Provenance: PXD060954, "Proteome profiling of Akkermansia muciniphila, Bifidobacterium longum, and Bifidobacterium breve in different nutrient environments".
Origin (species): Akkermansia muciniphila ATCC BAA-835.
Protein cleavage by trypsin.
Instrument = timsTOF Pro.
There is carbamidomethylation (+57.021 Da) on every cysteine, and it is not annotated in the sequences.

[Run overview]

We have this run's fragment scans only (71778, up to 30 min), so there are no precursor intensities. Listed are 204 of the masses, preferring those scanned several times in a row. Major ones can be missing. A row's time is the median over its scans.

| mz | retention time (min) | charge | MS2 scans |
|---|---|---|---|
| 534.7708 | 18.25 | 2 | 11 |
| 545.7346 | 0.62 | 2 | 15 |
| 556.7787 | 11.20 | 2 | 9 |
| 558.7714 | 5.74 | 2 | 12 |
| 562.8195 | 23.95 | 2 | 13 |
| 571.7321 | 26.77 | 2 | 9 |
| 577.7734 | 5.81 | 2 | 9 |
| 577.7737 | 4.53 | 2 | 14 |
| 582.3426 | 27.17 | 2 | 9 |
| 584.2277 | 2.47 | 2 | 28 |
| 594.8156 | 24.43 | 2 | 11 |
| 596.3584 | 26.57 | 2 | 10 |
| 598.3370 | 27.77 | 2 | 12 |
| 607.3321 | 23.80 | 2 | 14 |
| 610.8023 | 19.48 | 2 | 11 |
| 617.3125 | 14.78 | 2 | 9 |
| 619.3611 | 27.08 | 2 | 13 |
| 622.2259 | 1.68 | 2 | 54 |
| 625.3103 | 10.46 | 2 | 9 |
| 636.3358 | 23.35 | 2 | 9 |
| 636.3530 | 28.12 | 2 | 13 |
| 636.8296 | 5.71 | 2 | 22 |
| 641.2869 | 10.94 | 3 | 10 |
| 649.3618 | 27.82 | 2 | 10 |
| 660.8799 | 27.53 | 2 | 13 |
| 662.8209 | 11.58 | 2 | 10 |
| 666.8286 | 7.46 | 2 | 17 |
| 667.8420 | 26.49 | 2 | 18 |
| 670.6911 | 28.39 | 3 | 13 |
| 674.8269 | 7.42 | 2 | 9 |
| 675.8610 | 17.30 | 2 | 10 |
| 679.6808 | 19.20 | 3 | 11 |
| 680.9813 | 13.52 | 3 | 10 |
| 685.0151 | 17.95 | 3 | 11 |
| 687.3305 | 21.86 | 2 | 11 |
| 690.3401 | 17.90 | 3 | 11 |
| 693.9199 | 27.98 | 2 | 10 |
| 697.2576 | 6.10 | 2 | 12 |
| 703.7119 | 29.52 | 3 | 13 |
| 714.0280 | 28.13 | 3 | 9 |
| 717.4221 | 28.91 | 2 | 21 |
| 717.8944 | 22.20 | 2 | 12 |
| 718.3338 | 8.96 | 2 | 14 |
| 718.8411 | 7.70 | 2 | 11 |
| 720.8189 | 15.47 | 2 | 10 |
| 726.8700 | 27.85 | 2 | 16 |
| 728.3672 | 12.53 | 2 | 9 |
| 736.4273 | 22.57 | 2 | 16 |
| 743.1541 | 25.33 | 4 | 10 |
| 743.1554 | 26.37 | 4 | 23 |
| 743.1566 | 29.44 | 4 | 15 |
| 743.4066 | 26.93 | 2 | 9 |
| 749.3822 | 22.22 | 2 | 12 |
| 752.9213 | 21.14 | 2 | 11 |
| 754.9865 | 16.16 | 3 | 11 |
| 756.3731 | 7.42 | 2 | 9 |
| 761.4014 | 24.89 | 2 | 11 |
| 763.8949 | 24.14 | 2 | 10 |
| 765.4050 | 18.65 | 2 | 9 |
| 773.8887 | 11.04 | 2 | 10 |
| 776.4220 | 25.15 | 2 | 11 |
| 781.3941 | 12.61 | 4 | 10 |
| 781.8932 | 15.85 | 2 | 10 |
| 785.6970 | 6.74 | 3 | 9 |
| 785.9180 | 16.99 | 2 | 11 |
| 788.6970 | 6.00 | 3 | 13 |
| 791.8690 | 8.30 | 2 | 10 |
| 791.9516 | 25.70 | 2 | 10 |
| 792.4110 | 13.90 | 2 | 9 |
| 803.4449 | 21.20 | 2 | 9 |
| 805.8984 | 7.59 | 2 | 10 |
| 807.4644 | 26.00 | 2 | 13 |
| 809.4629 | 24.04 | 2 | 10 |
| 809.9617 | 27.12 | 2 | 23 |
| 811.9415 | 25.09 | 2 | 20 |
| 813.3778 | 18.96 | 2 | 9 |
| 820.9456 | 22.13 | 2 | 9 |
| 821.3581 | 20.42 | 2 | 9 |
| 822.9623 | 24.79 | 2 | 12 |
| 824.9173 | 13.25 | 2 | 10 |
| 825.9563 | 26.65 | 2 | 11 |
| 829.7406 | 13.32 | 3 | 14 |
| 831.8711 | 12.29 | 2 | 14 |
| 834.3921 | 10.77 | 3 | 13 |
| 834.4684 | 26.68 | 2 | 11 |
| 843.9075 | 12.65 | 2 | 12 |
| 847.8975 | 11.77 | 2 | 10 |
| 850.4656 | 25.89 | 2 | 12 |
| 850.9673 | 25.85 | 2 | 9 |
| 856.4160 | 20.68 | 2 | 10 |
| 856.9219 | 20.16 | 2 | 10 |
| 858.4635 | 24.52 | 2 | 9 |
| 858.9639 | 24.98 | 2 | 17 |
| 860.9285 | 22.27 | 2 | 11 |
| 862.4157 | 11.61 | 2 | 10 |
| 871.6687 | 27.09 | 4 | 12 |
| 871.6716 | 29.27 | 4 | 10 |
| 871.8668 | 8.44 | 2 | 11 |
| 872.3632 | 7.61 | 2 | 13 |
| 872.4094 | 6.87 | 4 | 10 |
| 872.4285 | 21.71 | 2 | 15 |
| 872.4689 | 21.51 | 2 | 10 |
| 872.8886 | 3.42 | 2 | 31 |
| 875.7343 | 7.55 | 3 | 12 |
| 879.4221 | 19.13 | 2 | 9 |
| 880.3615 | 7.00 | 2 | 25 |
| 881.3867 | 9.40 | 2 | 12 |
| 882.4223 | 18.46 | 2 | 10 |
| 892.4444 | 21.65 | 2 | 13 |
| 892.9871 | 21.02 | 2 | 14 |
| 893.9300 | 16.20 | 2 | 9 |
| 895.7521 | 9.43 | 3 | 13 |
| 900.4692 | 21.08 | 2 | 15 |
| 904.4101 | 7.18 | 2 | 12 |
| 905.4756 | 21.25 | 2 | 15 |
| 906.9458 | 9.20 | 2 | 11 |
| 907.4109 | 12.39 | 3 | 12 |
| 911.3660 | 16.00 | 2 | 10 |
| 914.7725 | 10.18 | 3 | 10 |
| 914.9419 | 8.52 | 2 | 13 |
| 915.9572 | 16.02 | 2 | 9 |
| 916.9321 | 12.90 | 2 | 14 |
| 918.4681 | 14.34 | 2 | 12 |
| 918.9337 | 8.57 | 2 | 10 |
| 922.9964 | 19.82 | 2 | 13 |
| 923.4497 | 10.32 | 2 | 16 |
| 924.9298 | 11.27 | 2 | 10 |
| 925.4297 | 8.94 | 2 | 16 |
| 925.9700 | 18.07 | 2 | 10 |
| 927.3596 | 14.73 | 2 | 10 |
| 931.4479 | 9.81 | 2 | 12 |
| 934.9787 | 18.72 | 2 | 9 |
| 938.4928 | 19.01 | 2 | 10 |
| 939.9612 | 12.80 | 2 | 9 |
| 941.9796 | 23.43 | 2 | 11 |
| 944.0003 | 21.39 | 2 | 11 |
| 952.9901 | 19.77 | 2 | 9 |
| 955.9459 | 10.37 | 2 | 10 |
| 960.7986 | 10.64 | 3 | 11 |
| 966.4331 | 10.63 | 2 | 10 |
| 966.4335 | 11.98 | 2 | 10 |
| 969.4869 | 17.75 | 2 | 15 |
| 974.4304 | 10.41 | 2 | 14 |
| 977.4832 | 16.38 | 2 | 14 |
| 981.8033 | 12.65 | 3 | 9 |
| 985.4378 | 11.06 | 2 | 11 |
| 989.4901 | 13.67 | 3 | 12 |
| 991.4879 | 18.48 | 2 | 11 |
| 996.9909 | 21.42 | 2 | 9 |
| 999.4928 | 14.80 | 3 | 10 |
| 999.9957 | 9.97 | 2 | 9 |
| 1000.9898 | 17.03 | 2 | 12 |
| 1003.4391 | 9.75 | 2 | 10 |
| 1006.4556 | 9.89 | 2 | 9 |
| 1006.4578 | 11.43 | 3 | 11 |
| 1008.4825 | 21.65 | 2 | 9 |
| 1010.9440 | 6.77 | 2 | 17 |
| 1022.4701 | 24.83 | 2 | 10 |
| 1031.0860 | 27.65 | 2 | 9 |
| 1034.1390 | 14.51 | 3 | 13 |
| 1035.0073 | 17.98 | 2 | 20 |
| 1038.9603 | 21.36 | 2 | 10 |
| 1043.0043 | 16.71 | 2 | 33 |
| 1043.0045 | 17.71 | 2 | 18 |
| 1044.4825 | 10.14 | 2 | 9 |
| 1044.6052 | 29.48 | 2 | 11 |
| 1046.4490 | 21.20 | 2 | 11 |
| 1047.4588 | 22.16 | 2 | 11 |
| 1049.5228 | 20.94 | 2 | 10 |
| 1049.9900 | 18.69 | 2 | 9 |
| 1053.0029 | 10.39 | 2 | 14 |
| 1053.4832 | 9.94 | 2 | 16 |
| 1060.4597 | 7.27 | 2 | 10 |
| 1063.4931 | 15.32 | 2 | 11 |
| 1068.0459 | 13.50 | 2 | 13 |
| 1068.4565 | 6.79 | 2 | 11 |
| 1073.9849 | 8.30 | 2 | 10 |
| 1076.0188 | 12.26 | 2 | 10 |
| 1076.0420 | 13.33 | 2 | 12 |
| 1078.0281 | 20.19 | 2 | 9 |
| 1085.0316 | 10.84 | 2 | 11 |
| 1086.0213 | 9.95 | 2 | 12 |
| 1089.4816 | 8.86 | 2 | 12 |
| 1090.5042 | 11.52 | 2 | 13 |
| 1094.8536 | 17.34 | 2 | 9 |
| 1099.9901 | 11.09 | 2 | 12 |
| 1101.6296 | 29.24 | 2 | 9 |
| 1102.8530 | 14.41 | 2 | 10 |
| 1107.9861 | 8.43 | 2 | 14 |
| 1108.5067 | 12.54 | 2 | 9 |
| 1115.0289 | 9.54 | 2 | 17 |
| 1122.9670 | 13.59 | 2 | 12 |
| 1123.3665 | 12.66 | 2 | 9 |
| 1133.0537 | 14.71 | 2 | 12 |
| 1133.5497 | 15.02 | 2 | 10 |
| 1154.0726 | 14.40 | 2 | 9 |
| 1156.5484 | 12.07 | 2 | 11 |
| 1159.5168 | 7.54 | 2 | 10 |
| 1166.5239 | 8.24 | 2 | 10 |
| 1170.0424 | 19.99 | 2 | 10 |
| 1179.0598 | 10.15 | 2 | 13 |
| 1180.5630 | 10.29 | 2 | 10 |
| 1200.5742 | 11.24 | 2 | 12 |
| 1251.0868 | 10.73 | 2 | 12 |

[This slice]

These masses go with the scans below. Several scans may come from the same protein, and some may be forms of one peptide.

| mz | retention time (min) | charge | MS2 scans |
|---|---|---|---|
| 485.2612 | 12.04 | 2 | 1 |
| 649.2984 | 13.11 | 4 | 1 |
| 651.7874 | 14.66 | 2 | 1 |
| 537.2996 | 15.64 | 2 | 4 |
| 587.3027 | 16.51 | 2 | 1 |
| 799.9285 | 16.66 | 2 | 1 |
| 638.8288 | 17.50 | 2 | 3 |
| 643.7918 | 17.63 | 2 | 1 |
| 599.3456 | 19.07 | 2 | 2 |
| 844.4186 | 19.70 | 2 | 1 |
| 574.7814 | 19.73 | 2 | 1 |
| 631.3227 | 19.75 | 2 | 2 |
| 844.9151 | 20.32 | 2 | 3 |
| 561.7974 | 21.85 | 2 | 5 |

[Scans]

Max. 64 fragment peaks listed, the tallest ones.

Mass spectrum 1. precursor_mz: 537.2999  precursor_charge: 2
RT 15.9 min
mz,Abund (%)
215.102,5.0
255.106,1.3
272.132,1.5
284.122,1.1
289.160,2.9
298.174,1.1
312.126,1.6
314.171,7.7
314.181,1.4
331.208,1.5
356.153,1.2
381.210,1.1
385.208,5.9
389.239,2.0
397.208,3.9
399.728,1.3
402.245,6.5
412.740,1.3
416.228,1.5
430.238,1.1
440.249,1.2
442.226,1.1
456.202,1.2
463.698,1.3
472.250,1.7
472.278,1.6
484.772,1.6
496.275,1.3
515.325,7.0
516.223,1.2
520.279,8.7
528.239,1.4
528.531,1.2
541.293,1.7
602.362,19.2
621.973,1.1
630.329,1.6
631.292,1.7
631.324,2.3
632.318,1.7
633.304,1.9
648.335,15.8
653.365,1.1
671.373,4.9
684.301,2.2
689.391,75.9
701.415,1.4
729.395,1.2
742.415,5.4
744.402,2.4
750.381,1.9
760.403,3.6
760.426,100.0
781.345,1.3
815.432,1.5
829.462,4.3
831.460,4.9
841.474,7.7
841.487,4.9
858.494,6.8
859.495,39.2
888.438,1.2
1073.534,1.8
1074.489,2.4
Putative peptide: DVVASSLLNR (99%)
Peak labels:
* 215.102 = b2
* 272.132 = y2-NH3
* 289.160 = y2
* 314.171 = b3
* 385.208 = b4
* 402.245 = y3
* 515.325 = y4
* 602.362 = y5
* 671.373 = y6-H2O
* 689.391 = y6
* 742.415 = y7-H2O
* 760.426 = y7
* 841.487 = y8-H2O
* 859.495 = y8

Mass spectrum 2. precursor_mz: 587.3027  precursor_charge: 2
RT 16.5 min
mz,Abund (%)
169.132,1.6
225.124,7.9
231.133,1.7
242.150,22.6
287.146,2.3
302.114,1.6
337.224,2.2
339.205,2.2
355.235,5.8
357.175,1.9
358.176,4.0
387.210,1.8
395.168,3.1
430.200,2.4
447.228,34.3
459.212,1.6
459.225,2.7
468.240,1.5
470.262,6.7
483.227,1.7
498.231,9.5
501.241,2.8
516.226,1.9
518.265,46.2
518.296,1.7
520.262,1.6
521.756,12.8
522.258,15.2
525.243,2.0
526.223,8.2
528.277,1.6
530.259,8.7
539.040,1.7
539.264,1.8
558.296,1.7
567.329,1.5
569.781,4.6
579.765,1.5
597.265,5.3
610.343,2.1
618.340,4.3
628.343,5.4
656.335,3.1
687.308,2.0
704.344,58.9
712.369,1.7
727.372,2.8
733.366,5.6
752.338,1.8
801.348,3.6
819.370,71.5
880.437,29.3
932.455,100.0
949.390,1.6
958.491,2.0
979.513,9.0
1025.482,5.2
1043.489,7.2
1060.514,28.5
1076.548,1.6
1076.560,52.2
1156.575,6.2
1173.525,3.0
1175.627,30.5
Putative peptide: IQLDWAGNTR (99%)
Peak labels:
* 225.124 = b2-NH3
* 242.150 = b2
* 302.114 = internal DW
* 337.224 = b3-H2O
* 355.235 = b3
* 357.175 = internal QLD
* 430.200 = y4-NH3
* 447.228 = y4
* 470.262 = b4
* 501.241 = y5-NH3
* 518.265 = y5
* 521.756 = y9-H2O^2+
* 522.258 = y9-H2O^2+ isotope
* 628.343 = a5
* 656.335 = b5
* 687.308 = y6-NH3
* 704.344 = y6
* 727.372 = b6
* 819.370 = y7
* 880.437 = b8-H2O
* 932.455 = y8
* 1043.489 = y9-NH3
* 1060.514 = y9

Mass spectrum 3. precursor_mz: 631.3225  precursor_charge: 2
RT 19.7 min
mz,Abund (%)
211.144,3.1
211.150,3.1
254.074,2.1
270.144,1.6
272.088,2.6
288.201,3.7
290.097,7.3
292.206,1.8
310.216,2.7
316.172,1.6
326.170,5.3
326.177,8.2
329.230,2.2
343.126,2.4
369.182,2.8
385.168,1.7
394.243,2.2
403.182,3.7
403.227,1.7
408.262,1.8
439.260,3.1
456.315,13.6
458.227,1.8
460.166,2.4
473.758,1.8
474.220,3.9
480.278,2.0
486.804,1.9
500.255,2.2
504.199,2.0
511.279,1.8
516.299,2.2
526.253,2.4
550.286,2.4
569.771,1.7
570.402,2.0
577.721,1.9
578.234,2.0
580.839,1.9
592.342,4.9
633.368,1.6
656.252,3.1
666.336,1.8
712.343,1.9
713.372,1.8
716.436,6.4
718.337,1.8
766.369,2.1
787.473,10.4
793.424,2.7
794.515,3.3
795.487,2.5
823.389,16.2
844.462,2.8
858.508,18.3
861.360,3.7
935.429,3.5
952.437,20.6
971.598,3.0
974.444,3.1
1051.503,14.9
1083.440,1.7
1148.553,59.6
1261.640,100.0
Putative peptide: LPVEGTDFDLR (99%)
Peak labels:
* 211.144 = b2
* 288.201 = y2
* 292.206 = b3-H2O
* 310.216 = b3
* 326.170 = internal PVE
* 403.227 = y3
* 439.260 = b4
* 526.253 = y9^2+
* 712.343 = b7
* 766.369 = y6
* 823.389 = y7
* 952.437 = y8
* 974.444 = b9
* 1051.503 = y9
* 1148.553 = y10
* 1261.640 = p

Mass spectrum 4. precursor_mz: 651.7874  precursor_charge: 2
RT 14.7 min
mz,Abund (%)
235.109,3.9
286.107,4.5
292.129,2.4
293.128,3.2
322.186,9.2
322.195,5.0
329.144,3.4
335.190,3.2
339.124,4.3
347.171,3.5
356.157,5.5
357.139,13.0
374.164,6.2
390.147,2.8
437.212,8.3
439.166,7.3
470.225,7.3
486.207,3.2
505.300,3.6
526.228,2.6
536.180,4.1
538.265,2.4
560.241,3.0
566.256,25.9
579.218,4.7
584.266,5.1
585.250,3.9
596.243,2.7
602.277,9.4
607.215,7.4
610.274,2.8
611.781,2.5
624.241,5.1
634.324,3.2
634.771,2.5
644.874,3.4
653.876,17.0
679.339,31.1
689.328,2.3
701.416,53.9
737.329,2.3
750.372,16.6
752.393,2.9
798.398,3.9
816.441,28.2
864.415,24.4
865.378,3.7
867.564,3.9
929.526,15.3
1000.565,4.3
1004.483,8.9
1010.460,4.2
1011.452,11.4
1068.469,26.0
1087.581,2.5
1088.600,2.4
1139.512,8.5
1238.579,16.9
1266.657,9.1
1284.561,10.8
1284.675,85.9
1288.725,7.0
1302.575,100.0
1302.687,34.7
Putative peptide: YAGM[+15.9949]NAIEDFR (90%)
Peak labels:
* 235.109 = b2
* 292.129 = b3
* 322.186 = y2
* 437.212 = y3
* 439.166 = b4
* 526.228 = y9-NH3^2+
* 536.180 = b5-NH3
* 560.241 = b6-CH4SO
* 566.256 = y4
* 607.215 = b6-NH3
* 624.241 = b6
* 679.339 = y5
* 737.329 = b7
* 750.372 = y6
* 864.415 = y7
* 1004.483 = y9-CH4SO
* 1011.452 = y8
* 1068.469 = y9
* 1139.512 = y10
* 1302.575 = p
Probable second peptide in the scan: QSSALDPVGITSK [z=2] - y3 335.190, b4 374.164, y5 505.300, b6 602.277, y7 701.416, b8 798.398, y8 816.441, y9 929.526, y10 1000.565

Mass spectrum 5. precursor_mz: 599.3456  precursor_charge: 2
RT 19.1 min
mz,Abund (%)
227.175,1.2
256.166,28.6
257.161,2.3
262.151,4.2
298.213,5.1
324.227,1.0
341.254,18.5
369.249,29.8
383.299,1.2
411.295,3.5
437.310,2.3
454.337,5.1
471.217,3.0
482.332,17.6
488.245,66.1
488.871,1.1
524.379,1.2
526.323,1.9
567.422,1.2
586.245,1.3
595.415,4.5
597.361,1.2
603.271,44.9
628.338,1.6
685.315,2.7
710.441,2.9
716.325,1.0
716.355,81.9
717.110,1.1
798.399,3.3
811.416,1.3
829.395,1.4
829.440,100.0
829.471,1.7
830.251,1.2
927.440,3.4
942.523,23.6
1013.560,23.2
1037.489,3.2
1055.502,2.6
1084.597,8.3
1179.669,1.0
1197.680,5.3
Putative peptide: IAAILLDPESR (99%)
Peak labels:
* 227.175 = internal IL
* 256.166 = b3
* 262.151 = y2
* 298.213 = internal AIL
* 341.254 = a4
* 369.249 = b4
* 411.295 = internal AILL
* 454.337 = a5
* 471.217 = y4-NH3
* 482.332 = b5
* 488.245 = y4
* 567.422 = a6
* 586.245 = y5-NH3
* 595.415 = b6
* 603.271 = y5
* 710.441 = b7
* 716.355 = y6
* 829.440 = y7
* 942.523 = y8
* 1013.560 = y9
* 1084.597 = y10
* 1197.680 = p
Probable second peptide in the scan: AAQELDEFFK [z=2] - y5 685.315, y6 798.399, y7 927.440, y8 1055.502

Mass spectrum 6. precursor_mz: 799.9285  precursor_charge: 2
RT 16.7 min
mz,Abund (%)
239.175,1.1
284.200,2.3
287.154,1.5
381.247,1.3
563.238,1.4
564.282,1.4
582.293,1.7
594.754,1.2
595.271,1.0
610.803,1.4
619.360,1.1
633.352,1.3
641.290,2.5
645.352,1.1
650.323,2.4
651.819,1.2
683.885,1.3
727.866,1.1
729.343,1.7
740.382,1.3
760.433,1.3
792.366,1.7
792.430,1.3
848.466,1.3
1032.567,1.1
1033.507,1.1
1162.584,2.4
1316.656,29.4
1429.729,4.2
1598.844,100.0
Putative peptide: YAYKDVVASSLLNR (60%)
Peak labels:
* 641.290 = b5
* 760.433 = y7
* 1598.844 = p

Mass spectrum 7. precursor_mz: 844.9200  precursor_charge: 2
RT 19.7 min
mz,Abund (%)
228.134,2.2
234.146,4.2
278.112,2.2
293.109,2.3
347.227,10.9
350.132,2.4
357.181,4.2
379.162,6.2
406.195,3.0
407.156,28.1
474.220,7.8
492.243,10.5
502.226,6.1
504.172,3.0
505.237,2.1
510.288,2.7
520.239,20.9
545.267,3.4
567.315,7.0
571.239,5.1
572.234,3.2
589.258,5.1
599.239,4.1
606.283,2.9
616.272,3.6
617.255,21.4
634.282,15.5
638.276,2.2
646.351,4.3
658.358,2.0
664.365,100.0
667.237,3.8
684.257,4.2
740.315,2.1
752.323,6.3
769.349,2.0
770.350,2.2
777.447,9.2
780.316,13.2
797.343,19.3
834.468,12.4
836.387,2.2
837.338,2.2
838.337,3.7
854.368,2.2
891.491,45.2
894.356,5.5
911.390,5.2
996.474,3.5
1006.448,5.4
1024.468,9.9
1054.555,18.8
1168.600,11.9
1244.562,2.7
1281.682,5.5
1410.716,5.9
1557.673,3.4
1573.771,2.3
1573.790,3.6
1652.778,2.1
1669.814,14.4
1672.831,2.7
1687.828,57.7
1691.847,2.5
Putative peptide: GGYELNYGGLPGYLSK as its M+1 isotope (99%)
Peak labels:
* 228.134 = internal LN
* 234.146 = y2
* 278.112 = b3
* 347.227 = y3
* 350.132 = internal GYE
* 379.162 = a4
* 406.195 = internal YEL
* 407.156 = b4
* 492.243 = a5
* 502.226 = b5-H2O
* 510.288 = y4
* 520.239 = b5
* 567.315 = y5
* 606.283 = a6
* 616.272 = b6-H2O
* 617.255 = b6-NH3
* 634.282 = b6
* 646.351 = y6-H2O
* 664.365 = y6
* 769.349 = a7
* 770.350 = a7 isotope
* 777.447 = y7
* 780.316 = b7-NH3
* 797.343 = b7
* 834.468 = y8
* 837.338 = b8-NH3
* 838.337 = b8-NH3 isotope
* 854.368 = b8
* 891.491 = y9
* 894.356 = b9-NH3
* 911.390 = b9
* 996.474 = a10
* 1006.448 = b10-H2O
* 1024.468 = b10
* 1054.555 = y10
* 1168.600 = y11
* 1281.682 = y12
* 1410.716 = y13
* 1573.790 = y14
* 1687.828 = p

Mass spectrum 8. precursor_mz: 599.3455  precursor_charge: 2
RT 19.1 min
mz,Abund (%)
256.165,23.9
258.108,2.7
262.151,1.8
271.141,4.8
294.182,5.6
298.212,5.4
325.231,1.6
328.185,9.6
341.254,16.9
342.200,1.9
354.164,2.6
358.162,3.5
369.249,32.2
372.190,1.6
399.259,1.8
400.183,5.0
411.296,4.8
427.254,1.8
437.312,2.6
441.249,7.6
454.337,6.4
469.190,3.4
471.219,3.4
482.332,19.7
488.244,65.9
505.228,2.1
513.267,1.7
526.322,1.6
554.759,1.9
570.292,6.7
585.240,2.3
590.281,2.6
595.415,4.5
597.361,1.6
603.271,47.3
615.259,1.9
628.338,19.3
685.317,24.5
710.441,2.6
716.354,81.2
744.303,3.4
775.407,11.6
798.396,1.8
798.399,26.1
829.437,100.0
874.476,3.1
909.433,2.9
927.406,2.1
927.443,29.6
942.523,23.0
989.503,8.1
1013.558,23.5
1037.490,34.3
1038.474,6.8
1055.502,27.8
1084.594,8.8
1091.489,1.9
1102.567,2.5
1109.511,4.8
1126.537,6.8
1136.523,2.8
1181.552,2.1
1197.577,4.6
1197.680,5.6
Same precursor as scan 5 and at about the same time. The peaks in common include that scan's y2, y4, y5, y6, y7, y8, y9 and y10.
Putative peptide: IAAILLDPESR (99%)
Peak labels:
* 256.165 = b3
* 262.151 = y2
* 298.212 = internal AIL
* 341.254 = a4
* 342.200 = internal LLD
* 369.249 = b4
* 411.296 = internal AILL
* 454.337 = a5
* 471.219 = y4-NH3
* 482.332 = b5
* 488.244 = y4
* 595.415 = b6
* 603.271 = y5
* 710.441 = b7
* 716.354 = y6
* 829.437 = y7
* 942.523 = y8
* 1013.558 = y9
* 1084.594 = y10
* 1197.680 = p
Probable second peptide in the scan: AAQELDEFFK [z=2] - b3 271.141, y2 294.182, b4 400.183, y3 441.249, b5 513.267, y4 570.292, y5 685.317, y6 798.399, y7 927.443, y8 1055.502, y9 1126.537

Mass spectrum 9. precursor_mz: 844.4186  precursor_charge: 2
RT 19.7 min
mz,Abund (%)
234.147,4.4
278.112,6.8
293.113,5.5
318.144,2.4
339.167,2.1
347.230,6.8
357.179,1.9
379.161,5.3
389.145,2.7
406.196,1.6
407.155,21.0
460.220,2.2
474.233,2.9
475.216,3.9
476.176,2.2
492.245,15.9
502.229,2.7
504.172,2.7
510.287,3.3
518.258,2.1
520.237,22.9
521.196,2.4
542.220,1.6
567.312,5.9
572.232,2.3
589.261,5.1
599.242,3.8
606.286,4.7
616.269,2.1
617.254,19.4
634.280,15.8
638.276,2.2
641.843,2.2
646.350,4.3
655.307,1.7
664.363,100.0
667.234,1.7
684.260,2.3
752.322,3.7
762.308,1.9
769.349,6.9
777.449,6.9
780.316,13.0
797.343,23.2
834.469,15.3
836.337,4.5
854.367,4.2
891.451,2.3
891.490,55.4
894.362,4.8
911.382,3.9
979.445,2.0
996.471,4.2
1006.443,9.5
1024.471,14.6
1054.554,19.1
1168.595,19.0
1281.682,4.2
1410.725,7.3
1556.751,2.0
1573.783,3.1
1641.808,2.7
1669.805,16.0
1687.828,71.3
Putative peptide: GGYELNYGGLPGYLSK (99%)
Peak labels:
* 234.147 = y2
* 278.112 = b3
* 293.113 = internal YE
* 318.144 = internal PGY
* 339.167 = internal ELN-H2O
* 347.230 = y3
* 357.179 = internal ELN
* 379.161 = a4
* 389.145 = b4-H2O
* 406.196 = internal YEL
* 407.155 = b4
* 492.245 = a5
* 502.229 = b5-H2O
* 510.287 = y4
* 518.258 = internal PGYLS
* 520.237 = b5
* 567.312 = y5
* 606.286 = a6
* 616.269 = b6-H2O
* 617.254 = b6-NH3
* 634.280 = b6
* 646.350 = y6-H2O
* 664.363 = y6
* 769.349 = a7
* 777.449 = y7
* 780.316 = b7-NH3
* 797.343 = b7
* 834.469 = y8
* 854.367 = b8
* 891.490 = y9
* 894.362 = b9-NH3
* 911.382 = b9
* 996.471 = a10
* 1024.471 = b10
* 1054.554 = y10
* 1168.595 = y11
* 1281.682 = y12
* 1410.725 = y13
* 1556.751 = y14-NH3
* 1573.783 = y14
* 1687.828 = p

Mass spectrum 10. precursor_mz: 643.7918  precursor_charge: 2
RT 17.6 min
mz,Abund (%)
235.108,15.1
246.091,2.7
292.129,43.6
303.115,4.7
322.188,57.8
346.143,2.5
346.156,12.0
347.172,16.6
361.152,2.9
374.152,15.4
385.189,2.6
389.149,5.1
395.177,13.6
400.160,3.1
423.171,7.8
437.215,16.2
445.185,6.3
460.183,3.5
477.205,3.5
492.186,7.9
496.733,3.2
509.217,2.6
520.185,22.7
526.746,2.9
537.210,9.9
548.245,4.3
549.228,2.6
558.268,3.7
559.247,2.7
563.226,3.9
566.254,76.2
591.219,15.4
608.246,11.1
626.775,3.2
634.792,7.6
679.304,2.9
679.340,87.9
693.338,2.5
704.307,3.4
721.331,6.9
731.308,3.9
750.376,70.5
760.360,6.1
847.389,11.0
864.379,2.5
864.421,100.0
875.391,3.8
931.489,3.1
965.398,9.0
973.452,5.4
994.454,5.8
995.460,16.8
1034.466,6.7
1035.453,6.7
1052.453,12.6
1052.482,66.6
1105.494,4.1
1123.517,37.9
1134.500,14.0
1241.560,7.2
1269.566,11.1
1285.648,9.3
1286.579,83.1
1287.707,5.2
Relative to scan 4, this peptide measures about 15.99 Da lighter. Shared peaks include that scan's b2, b3, y2, y3, y4, y5, y6 and y7. Moved by the same mass: scan 4's b4 to 423.171, b6 to 608.246, b7 to 721.331, y8 to 995.460, y9 to 1052.482.
Putative peptide: YAGMNAIEDFR (99%)
Peak labels:
* 235.108 = b2
* 246.091 = internal MN
* 292.129 = b3
* 322.188 = y2
* 374.152 = internal AGMN
* 395.177 = a4
* 423.171 = b4
* 437.215 = y3
* 509.217 = a5
* 520.185 = b5-NH3
* 526.746 = y9^2+
* 537.210 = b5
* 548.245 = y4-H2O
* 549.228 = y4-NH3
* 566.254 = y4
* 591.219 = b6-NH3
* 608.246 = b6
* 634.792 = p-H2O^2+
* 679.340 = y5
* 693.338 = a7
* 704.307 = b7-NH3
* 721.331 = b7
* 750.376 = y6
* 847.389 = y7-NH3
* 864.421 = y7
* 965.398 = b9
* 995.460 = y8
* 1034.466 = y9-H2O
* 1035.453 = y9-NH3
* 1052.482 = y9
* 1105.494 = y10-H2O
* 1123.517 = y10
* 1286.579 = p

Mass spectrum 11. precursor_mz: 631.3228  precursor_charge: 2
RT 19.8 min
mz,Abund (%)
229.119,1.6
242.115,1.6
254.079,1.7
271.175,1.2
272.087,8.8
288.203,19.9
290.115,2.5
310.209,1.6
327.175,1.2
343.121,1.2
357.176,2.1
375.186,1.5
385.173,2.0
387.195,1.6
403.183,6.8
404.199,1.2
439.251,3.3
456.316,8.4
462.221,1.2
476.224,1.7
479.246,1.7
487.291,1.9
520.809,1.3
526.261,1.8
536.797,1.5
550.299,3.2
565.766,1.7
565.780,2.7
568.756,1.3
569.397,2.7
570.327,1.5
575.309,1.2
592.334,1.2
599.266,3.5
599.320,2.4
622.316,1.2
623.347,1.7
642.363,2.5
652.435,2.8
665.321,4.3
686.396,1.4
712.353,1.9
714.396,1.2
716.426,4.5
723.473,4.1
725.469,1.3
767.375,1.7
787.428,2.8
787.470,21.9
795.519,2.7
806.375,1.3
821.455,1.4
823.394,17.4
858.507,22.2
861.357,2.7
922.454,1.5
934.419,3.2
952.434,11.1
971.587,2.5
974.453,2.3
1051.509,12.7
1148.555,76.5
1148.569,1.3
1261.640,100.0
Same precursor as scan 3 and at about the same time. Shared peaks include scan 3's b7, b9, y2, y7, y8, y9, y9^2+ and y10.
Putative peptide: LPVEGTDFDLR (99%)
Peak labels:
* 229.119 = internal VE
* 271.175 = y2-NH3
* 288.203 = y2
* 310.209 = b3
* 439.251 = b4
* 526.261 = y9^2+
* 550.299 = y4
* 565.780 = y10-H2O^2+
* 599.266 = internal PVEGTD
* 622.316 = p-H2O^2+
* 665.321 = y5
* 712.353 = b7
* 806.375 = y7-NH3
* 823.394 = y7
* 934.419 = y8-H2O
* 952.434 = y8
* 974.453 = b9
* 1051.509 = y9
* 1148.555 = y10
* 1261.640 = p

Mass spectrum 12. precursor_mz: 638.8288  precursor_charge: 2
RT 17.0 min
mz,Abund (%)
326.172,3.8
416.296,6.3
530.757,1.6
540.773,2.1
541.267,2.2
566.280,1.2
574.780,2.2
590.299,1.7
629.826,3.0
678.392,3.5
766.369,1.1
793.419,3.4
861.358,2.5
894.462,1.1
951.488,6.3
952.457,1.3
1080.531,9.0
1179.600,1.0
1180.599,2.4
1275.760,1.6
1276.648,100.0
Putative peptide: PVEGTDFDLRK (99%)
Peak labels:
* 326.172 = b3
* 416.296 = y3
* 540.773 = y9^2+
* 590.299 = y10^2+
* 629.826 = p-H2O^2+
* 678.392 = y5
* 793.419 = y6
* 861.358 = b8
* 894.462 = y7
* 951.488 = y8
* 1080.531 = y9
* 1179.600 = y10
* 1276.648 = p

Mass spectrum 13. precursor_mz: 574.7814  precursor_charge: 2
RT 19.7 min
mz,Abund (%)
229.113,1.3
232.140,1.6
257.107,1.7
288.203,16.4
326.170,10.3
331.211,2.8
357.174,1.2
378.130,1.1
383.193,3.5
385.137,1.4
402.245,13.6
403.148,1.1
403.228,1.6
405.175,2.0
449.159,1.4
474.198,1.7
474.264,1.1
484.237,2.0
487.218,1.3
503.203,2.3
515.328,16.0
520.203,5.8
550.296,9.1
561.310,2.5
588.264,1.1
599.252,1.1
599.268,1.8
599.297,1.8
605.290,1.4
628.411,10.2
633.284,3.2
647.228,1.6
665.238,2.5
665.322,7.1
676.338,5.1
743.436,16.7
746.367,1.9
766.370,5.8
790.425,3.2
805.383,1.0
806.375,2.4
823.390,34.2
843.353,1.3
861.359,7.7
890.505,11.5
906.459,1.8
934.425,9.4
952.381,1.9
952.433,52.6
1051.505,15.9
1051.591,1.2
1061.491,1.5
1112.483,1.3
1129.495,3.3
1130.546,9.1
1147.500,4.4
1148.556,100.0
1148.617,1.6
Relative to scan 3, the neutral mass is about 113.08 Da lighter. The peaks in common include scan 3's y2, y3, y6, y7, y8 and y9. Shifted by that mass: scan 3's b4 to 326.170 (b3 here), b7 to 599.268 (b6 here), b9 to 861.359 (b8 here).
Putative peptide: PVEGTDFDLR (99%)
Peak labels:
* 288.203 = y2
* 326.170 = b3
* 378.130 = internal DFD
* 383.193 = b4
* 403.228 = y3
* 484.237 = b5
* 550.296 = y4
* 599.268 = b6
* 665.322 = y5
* 766.370 = y6
* 805.383 = y7-H2O
* 823.390 = y7
* 843.353 = b8-H2O
* 861.359 = b8
* 934.425 = y8-H2O
* 952.433 = y8
* 1051.505 = y9
* 1148.556 = p

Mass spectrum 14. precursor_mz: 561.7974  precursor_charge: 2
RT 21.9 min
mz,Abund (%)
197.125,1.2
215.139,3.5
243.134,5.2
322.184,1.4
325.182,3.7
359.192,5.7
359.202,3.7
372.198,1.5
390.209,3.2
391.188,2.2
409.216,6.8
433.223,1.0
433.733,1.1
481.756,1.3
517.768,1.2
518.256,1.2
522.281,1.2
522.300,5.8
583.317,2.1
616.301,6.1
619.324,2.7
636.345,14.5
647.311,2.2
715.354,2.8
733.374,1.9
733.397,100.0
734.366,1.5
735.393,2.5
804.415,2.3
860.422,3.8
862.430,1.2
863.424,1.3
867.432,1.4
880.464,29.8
Putative peptide: ELFPNLSFR (99%)
Peak labels:
* 215.139 = a2
* 243.134 = b2
* 322.184 = y2
* 372.198 = b3-H2O
* 390.209 = b3
* 409.216 = y3
* 522.300 = y4
* 619.324 = y5-NH3
* 636.345 = y5
* 733.397 = y6
* 880.464 = y7

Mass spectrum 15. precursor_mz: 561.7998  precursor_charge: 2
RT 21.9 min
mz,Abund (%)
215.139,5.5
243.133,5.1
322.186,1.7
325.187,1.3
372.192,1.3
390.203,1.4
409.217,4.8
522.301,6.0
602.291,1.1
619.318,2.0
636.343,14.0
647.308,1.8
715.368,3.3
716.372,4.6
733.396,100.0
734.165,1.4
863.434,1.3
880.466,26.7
Same precursor as scan 14 and at about the same time. The peaks in common include that scan's b2, b3, y2, y3, y4, y5, y6 and y7.
Putative peptide: ELFPNLSFR (99%)
Peak labels:
* 215.139 = a2
* 243.133 = b2
* 322.186 = y2
* 325.187 = internal PNL
* 372.192 = b3-H2O
* 390.203 = b3
* 409.217 = y3
* 522.301 = y4
* 619.318 = y5-NH3
* 636.343 = y5
* 716.372 = y6-NH3
* 733.396 = y6
* 863.434 = y7-NH3
* 880.466 = y7

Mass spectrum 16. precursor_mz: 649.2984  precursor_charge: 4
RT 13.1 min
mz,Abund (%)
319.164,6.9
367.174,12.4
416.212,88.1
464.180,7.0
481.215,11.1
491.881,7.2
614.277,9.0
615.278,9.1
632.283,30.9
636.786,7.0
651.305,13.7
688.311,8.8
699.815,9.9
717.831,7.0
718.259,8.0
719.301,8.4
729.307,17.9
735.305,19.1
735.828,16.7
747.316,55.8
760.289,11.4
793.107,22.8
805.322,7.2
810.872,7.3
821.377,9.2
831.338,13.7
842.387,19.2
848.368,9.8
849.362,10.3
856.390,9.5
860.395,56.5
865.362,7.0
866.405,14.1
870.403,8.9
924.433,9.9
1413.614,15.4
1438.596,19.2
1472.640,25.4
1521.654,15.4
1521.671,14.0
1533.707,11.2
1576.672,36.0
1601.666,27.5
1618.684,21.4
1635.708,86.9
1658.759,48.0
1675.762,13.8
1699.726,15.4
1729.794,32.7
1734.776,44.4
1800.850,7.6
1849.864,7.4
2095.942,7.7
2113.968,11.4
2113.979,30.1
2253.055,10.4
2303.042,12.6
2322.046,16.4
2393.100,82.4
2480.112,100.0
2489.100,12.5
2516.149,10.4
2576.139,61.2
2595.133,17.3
Putative peptide: NSAAHPDTAAGLDHNYVLDSEPGDK (99%)
Peak labels:
* 319.164 = y3
* 416.212 = y4
* 464.180 = b5-NH3
* 481.215 = b5
* 614.277 = y6-H2O
* 632.283 = y6
* 729.307 = y7-H2O
* 735.828 = y13-H2O^2+
* 747.316 = y7
* 821.377 = y15-NH3^2+
* 842.387 = y8-H2O
* 848.368 = b9-NH3
* 856.390 = y16-H2O^2+
* 860.395 = y8
* 924.433 = b18^2+
* 1472.640 = b15
* 1618.684 = b16-NH3
* 1635.708 = b16
* 1658.759 = y15
* 1729.794 = y16
* 1734.776 = b17
* 1800.850 = y17
* 2095.942 = y20-H2O
* 2113.968 = y20
* 2322.046 = y22
* 2393.100 = y23
* 2480.112 = y24

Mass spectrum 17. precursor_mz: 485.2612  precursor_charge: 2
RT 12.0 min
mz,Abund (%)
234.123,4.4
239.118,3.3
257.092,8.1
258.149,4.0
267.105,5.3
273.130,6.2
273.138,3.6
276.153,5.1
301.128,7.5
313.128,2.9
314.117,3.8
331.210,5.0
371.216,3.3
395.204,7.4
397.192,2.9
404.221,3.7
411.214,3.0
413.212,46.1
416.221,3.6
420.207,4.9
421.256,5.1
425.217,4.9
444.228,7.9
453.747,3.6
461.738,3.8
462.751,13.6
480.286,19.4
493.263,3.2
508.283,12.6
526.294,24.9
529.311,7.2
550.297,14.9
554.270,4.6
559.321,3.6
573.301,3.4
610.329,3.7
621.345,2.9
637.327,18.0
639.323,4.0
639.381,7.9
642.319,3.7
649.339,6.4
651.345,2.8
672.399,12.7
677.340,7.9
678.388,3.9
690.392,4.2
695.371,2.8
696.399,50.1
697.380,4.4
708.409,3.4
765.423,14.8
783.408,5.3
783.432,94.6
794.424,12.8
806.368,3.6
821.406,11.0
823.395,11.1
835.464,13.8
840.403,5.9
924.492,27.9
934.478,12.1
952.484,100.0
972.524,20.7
Putative peptide: WSGLIHEK (99%)
Peak labels:
* 276.153 = y2
* 313.128 = b3-H2O
* 395.204 = y3-H2O
* 413.212 = y3
* 421.256 = internal GLIH
* 508.283 = y4-H2O
* 526.294 = y4
* 639.381 = y5
* 678.388 = y6-H2O
* 696.399 = y6
* 765.423 = y7-H2O
* 783.432 = y7
* 823.395 = b7

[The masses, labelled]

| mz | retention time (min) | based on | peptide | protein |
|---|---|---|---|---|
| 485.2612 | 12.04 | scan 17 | WSGLIHEK | Uncharacterized protein (B2UMK5) |
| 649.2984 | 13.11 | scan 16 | NSAAHPDTAAGLDHNYVLDSEPGDK | Aldose 1-epimerase (B2URP8) |
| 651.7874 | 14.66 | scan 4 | YAGM[+15.9949]NAIEDFR | Uncharacterized protein (B2UMK5) |
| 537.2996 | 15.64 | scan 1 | DVVASSLLNR | Uncharacterized protein (B2UMK5) |
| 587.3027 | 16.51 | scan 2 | IQLDWAGNTR | Uncharacterized protein (B2UMK5) |
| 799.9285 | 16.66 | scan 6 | YAYKDVVASSLLNR (uncertain) | Uncharacterized protein (B2UMK5), if the peptide is right |
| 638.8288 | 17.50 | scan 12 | PVEGTDFDLRK | Aldose 1-epimerase (B2URP8) |
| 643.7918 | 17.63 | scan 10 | YAGMNAIEDFR | Uncharacterized protein (B2UMK5) |
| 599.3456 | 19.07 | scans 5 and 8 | IAAILLDPESR | Aldose 1-epimerase (B2URP8) |
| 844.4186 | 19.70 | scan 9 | GGYELNYGGLPGYLSK | Uncharacterized protein (B2UMK5) |
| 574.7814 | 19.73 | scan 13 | PVEGTDFDLR | Aldose 1-epimerase (B2URP8) |
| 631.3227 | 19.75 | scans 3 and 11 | LPVEGTDFDLR | Aldose 1-epimerase (B2URP8) |
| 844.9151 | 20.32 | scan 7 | GGYELNYGGLPGYLSK as its M+1 isotope | Uncharacterized protein (B2UMK5) |
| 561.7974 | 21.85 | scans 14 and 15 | ELFPNLSFR | Uncharacterized protein (B2UMK5) |

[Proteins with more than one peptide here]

- Scans 1, 2, 4, 7, 9, 10, 14, 15 and 17: 6 peptides of Uncharacterized protein (Amuc_1743, B2UMK5). These scans cover residues 54-63, 112-136, 188-195, 246-255 and 261-271 of its 282 residues. Scan 6 may belong here too.
- Scans 3, 5, 8, 11, 12, 13 and 16: 5 peptides of Aldose 1-epimerase (Amuc_1309, B2URP8). These scans cover residues 202-213 and 221-256 of its 319 residues.